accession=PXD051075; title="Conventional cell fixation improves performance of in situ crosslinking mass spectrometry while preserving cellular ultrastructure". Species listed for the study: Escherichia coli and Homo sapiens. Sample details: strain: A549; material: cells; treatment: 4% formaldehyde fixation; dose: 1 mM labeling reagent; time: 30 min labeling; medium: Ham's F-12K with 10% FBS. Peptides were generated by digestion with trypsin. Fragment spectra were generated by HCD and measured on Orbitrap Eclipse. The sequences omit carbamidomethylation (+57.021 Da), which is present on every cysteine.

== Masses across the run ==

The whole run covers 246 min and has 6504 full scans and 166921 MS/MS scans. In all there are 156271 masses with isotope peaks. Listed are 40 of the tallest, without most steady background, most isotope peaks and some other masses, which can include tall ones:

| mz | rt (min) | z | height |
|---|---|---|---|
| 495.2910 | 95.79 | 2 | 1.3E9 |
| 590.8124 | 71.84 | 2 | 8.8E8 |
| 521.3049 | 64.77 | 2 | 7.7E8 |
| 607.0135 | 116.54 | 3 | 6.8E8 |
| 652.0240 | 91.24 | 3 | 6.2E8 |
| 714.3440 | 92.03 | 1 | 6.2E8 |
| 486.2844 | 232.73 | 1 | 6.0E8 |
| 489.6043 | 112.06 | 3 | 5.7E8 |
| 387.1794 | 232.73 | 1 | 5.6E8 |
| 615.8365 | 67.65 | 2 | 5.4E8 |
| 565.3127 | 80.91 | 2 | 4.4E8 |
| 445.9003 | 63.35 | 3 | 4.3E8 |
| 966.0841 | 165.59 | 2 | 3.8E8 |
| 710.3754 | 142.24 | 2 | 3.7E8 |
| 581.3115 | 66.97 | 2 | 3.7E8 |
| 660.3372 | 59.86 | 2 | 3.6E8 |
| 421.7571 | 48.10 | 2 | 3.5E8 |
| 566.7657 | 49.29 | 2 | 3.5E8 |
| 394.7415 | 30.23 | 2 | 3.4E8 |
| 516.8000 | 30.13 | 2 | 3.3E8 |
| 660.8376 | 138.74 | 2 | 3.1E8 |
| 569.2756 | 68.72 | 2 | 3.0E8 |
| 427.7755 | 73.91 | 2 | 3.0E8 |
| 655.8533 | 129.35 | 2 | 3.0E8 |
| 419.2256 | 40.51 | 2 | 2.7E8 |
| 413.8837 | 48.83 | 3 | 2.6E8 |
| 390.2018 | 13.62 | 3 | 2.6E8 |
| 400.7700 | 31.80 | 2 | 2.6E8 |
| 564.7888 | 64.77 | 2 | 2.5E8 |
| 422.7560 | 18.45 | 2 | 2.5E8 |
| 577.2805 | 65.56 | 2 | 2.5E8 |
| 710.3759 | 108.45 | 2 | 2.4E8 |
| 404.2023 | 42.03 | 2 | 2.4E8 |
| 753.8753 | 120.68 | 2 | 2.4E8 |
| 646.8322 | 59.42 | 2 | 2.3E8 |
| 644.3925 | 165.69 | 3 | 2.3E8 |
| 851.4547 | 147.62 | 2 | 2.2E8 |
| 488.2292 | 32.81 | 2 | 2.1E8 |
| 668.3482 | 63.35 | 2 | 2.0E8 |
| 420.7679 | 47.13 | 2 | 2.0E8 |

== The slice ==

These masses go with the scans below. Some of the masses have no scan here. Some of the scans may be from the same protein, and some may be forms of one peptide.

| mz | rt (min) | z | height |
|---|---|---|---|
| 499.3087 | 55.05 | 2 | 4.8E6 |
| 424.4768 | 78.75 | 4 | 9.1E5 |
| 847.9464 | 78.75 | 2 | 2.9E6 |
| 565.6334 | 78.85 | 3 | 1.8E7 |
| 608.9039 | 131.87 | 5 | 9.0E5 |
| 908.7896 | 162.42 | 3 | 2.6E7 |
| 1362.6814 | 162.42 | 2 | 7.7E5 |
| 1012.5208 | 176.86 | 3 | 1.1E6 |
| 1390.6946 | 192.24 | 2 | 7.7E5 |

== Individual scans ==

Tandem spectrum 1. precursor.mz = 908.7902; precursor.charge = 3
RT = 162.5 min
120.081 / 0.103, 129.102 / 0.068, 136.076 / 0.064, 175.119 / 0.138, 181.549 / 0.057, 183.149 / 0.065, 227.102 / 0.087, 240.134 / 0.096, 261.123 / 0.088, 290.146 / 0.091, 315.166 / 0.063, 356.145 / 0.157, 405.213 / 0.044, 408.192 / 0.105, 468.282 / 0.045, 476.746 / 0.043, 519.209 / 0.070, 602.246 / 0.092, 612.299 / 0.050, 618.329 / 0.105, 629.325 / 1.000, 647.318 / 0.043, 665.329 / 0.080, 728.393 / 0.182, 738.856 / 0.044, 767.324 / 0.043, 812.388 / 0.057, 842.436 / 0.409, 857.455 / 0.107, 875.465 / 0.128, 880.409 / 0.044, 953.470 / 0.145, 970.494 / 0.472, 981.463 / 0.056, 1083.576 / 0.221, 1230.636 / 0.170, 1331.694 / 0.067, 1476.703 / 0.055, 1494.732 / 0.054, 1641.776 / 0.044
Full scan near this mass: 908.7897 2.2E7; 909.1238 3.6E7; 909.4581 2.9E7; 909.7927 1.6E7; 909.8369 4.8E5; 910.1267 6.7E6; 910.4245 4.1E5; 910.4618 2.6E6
What it could be:
- EKPYFPIPEEYTFIQNVPLEDR (99%)
Marked peaks:
- y5, 629.325
- y8, 970.494
- y7, 842.436
- y9, 1083.576
- y6, 728.393
- y10, 1230.636
- int PEE, 356.145
- y8-NH3, 953.470
- y1, 175.119
- b7, 875.465
- b7-H2O, 857.455
- int PYF, 408.192
- int PYFPI, 618.329
- Imm-F, 120.081
- b2-H2O, 240.134
- y2, 290.146
- int PY, 261.123
- int PE, 227.102
- b5, 665.329
- int PEEY, 519.209
- y11, 1331.694
- Imm-Y, 136.076
- y5++, 315.166
- b12-H2O, 1476.703
- y5-NH3, 612.299
- b12-H2O++, 738.856
- b13, 1641.776
- b5-H2O, 647.318
- int PEEYTF, 767.324
- y8-H2O++, 476.746

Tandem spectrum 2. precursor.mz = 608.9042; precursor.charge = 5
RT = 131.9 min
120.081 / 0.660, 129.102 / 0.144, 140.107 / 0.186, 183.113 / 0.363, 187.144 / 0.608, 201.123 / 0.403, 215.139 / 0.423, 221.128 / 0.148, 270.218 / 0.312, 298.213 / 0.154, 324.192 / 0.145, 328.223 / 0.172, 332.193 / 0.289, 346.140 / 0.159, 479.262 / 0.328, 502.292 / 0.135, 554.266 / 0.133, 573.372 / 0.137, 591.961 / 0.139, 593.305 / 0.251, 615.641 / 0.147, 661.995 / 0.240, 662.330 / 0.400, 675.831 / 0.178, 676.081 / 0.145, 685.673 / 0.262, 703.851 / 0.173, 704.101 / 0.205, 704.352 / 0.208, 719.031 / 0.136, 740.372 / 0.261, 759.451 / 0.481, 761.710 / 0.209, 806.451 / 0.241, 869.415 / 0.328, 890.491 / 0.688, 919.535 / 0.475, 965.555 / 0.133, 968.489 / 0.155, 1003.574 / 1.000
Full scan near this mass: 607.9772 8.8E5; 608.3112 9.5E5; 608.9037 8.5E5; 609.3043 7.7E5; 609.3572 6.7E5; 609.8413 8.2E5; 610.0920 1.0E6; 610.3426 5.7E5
What it could be:
- EVLAGRPLFPHVLCHN[+0.9840]CAVEFNFGQK (50%)
- another sequence or form (50%)
Marked peaks:
- Imm-F, 120.081
- a2, 201.123
- y4, 479.262
- y7, 869.415
- y3, 332.193
- y6, 740.372
- y5, 593.305
- y8, 968.489
- b3-H2O, 324.192
- y1-H2O, 129.102
- b9-H2O, 965.555

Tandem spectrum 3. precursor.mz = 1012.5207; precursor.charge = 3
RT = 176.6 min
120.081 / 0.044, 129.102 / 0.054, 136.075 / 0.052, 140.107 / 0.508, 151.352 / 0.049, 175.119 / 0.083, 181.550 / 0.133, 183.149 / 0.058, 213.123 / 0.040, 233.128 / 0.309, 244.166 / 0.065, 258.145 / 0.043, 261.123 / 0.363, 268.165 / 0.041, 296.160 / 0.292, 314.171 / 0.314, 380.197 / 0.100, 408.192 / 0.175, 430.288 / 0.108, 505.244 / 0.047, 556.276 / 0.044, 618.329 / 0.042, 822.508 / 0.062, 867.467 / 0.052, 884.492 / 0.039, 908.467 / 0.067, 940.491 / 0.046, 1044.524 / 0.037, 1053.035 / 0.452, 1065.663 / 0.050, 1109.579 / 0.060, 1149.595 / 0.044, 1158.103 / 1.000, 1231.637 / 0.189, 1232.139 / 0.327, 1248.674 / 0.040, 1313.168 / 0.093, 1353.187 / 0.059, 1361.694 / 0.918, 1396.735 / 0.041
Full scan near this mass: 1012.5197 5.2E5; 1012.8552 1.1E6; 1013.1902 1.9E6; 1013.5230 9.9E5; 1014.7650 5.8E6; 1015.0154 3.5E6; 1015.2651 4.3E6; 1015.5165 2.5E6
What it could be:
- EK[+56.0262]PYFPIPEEYTFIQNVPLEDRVR (40%)
- another sequence or form (60%)
Marked peaks:
- y19++, 1158.103
- y22++, 1361.694
- y17++, 1053.035
- int PY, 261.123
- y20++ isotope, 1232.139
- b2, 314.171
- int PY-CO, 233.128
- b2-H2O, 296.160
- y20++, 1231.637
- int PYF, 408.192
- y3, 430.288
- y21++, 1313.168
- y1, 175.119
- y18++, 1109.579
- y22-NH3++, 1353.187
- y7-NH3, 867.467
- Imm-Y, 136.075
- int PYFP, 505.244
- Imm-F, 120.081
- b4-H2O, 556.276
- y19-NH3++, 1149.595
- int PYFPI, 618.329
- y7, 884.492
- y17-NH3++, 1044.524

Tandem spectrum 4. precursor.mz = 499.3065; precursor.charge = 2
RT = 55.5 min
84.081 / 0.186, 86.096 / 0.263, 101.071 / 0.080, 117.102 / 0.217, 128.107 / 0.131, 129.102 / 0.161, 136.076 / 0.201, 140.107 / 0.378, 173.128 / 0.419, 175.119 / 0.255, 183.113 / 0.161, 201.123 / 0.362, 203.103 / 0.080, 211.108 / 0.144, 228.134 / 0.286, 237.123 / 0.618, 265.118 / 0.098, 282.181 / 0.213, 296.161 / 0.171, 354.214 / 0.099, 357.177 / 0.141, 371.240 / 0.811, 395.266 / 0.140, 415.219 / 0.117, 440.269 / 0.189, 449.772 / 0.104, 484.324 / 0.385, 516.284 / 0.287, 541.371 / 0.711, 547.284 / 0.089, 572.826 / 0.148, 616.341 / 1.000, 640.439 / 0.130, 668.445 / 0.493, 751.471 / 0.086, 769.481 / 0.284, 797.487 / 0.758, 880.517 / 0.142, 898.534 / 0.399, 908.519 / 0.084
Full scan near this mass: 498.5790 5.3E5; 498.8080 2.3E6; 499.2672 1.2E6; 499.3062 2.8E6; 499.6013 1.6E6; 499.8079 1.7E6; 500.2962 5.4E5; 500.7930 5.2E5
What it could be:
- VTEK[+56.0262]IPVR (90%)
Marked peaks:
- y3, 371.240
- y6, 797.487
- y5, 668.445
- a2, 173.128
- y7, 898.534
- y4, 484.324
- b2, 201.123
- Imm-L/I, 86.096
- y1, 175.119
- b2-H2O, 183.113
- int K[+56.0262]IP, 395.266
- int TEK[+56.0262], 415.219
- y7++, 449.772
- y3-NH3, 354.214

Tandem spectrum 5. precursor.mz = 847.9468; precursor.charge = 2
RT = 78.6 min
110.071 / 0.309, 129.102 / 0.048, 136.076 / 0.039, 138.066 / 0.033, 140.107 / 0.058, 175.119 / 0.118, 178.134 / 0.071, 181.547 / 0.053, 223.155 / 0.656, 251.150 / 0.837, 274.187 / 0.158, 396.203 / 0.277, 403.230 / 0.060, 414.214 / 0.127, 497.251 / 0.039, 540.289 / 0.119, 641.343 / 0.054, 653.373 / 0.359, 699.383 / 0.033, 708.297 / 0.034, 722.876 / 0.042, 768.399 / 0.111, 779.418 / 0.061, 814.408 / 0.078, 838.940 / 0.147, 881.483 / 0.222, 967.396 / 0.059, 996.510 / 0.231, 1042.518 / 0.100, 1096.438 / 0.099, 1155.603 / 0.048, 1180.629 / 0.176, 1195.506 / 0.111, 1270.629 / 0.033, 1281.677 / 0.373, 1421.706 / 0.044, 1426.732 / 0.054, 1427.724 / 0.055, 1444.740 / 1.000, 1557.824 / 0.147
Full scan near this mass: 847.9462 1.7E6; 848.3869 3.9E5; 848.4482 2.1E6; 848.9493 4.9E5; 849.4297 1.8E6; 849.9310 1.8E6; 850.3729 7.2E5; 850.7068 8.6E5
What it could be:
- HLYTK[+56.0262]DIDIHEVR (90%)
Marked peaks:
- y11, 1444.740
- b2, 251.150
- a2, 223.155
- y10, 1281.677
- y5, 653.373
- Imm-H, 110.071
- b3-H2O, 396.203
- y8, 996.510
- y7, 881.483
- y9, 1180.629
- y2, 274.187
- parent-H2O++, 838.940
- y12, 1557.824
- b3, 414.214
- y4, 540.289
- y1, 175.119
- y6, 768.399
- b8, 1042.518
- b6, 814.408
- y12++, 779.418
- y3, 403.230
- y11-NH3, 1427.724
- y10++, 641.343
- y11-H2O, 1426.732
- b9, 1155.603
- b11, 1421.706
- y11++, 722.876
- Imm-Y, 136.076
- b4-H2O, 497.251
- b5, 699.383

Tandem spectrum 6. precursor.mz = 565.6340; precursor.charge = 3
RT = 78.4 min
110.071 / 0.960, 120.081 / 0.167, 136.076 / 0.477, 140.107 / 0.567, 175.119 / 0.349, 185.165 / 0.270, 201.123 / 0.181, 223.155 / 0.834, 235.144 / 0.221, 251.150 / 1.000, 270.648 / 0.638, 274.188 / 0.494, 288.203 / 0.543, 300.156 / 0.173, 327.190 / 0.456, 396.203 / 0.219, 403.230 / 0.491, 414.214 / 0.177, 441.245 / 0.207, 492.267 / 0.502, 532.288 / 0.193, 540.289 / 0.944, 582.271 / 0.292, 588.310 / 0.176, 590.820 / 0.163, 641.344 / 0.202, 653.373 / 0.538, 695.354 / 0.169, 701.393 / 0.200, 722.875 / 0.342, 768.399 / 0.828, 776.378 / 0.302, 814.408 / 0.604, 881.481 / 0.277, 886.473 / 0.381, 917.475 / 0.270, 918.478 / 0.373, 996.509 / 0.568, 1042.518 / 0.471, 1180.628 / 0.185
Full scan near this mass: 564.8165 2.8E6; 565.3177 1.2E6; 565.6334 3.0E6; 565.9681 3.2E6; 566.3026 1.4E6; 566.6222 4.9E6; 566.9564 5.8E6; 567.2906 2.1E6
Same neutral mass as scan 5, in a different charge state and at about the same time. Recurring here: that scan's y4, y5, y6, y7, y8, y9, y10++ and y11++.
What it could be:
- HLYTK[+56.0262]DIDIHEVR (90%)
Marked peaks:
- b2, 251.150
- Imm-H, 110.071
- y4, 540.289
- a2, 223.155
- y6, 768.399
- y4++, 270.648
- b6, 814.408
- y8, 996.509
- y5, 653.373
- y2, 274.188
- y3, 403.230
- Imm-Y, 136.076
- b8, 1042.518
- y5++, 327.190
- y1, 175.119
- y11++, 722.875
- y7, 881.481
- b3-H2O, 396.203
- y7++, 441.245
- y10++, 641.344
- y9, 1180.628
- b3, 414.214
- int K[+56.0262]D, 300.156
- y9++, 590.820

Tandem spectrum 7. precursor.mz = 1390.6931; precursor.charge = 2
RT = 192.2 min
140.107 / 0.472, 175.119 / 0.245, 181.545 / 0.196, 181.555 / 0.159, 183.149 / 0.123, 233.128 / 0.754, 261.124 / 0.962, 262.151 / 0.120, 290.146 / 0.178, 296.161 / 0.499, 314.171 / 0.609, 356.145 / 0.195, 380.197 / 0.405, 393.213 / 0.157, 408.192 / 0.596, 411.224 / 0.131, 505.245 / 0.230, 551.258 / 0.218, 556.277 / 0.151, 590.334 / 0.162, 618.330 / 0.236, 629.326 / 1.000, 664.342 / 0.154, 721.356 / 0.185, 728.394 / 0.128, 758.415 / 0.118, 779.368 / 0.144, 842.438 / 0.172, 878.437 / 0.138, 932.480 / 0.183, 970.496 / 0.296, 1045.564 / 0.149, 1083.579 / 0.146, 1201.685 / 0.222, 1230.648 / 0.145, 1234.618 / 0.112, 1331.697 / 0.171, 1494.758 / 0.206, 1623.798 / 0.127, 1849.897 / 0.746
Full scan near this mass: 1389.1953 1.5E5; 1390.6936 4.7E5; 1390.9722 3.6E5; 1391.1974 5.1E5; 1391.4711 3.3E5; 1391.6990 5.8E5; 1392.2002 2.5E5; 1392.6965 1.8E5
Against scan 1, the neutral mass is about 56.02 Da heavier. The peaks in common include scan 1's y2, y5, y6, y7, y8, y9, y10 and y11. Moved by the same mass: that scan's b5 to 721.356.
What it could be:
- EK[+56.0262]PYFPIPEEYTFIQNVPLEDR (90%)
Marked peaks:
- y5, 629.326
- int PY, 261.124
- int PY-CO, 233.128
- y15, 1849.897
- b2, 314.171
- int PYF, 408.192
- b2-H2O, 296.161
- y8, 970.496
- y1, 175.119
- int PYFPI, 618.330
- int PYFP, 505.245
- y12, 1494.758
- int PEE, 356.145
- b5, 721.356
- y2, 290.146
- y7, 842.438
- y11, 1331.697
- b3-H2O, 393.213
- b4-H2O, 556.277
- y9, 1083.579
- y10, 1230.648
- b3, 411.224
- y6, 728.394
- y13, 1623.798

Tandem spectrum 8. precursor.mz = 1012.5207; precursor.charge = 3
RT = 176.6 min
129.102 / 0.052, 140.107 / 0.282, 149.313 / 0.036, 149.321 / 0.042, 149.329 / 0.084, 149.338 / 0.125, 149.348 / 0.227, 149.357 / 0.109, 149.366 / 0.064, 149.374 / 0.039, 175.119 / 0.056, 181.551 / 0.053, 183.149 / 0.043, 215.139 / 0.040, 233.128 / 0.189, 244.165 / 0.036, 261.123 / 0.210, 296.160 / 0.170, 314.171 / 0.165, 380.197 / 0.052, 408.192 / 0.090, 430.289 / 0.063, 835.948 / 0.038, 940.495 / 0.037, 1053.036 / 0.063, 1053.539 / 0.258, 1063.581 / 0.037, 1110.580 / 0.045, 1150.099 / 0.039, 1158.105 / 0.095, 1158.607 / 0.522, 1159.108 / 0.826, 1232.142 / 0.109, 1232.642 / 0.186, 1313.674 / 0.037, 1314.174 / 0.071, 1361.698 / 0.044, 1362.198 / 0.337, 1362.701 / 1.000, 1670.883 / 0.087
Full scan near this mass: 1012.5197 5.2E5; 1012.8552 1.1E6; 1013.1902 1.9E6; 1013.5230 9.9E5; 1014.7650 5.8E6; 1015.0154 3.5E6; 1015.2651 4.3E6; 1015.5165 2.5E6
What it could be:
- EK[+56.0262]PYFPIPEEYTFIQNVPLEDRVR (40%)
- another sequence or form (60%)
Marked peaks:
- b2-H2O, 296.160
- b2, 314.171
- y19++, 1158.105
- y17++, 1053.036
- y3, 430.289
- y1, 175.119
- y22++, 1361.698

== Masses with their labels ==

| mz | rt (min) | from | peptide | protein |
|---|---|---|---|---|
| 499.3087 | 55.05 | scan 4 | VTEK[+56.0262]IPVR | HNRNPU |
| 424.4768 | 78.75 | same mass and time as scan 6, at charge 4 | HLYTK[+56.0262]DIDIHEVR | HNRNPU |
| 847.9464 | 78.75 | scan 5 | HLYTK[+56.0262]DIDIHEVR | HNRNPU |
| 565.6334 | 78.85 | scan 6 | HLYTK[+56.0262]DIDIHEVR | HNRNPU |
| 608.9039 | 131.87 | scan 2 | EVLAGRPLFPHVLCHN[+0.9840]CAVEFNFGQK (only a guess) | HNRNPU, if the peptide is right |
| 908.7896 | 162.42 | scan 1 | EKPYFPIPEEYTFIQNVPLEDR | HNRNPU |
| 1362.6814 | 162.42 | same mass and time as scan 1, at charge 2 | EKPYFPIPEEYTFIQNVPLEDR | HNRNPU |
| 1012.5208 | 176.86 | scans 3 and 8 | EK[+56.0262]PYFPIPEEYTFIQNVPLEDRVR (only a guess) | HNRNPU, if the peptide is right |
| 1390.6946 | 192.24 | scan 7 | EK[+56.0262]PYFPIPEEYTFIQNVPLEDR | HNRNPU |

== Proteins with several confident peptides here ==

- Scans 1, 4, 5, 6 and 7: 3 peptides of Heterogeneous nuclear ribonucleoprotein U (HNRNPU, Q00839). These scans cover residues 340-360 and 463-484 of its 825 residues. Scans 2, 3 and 8 may belong here too.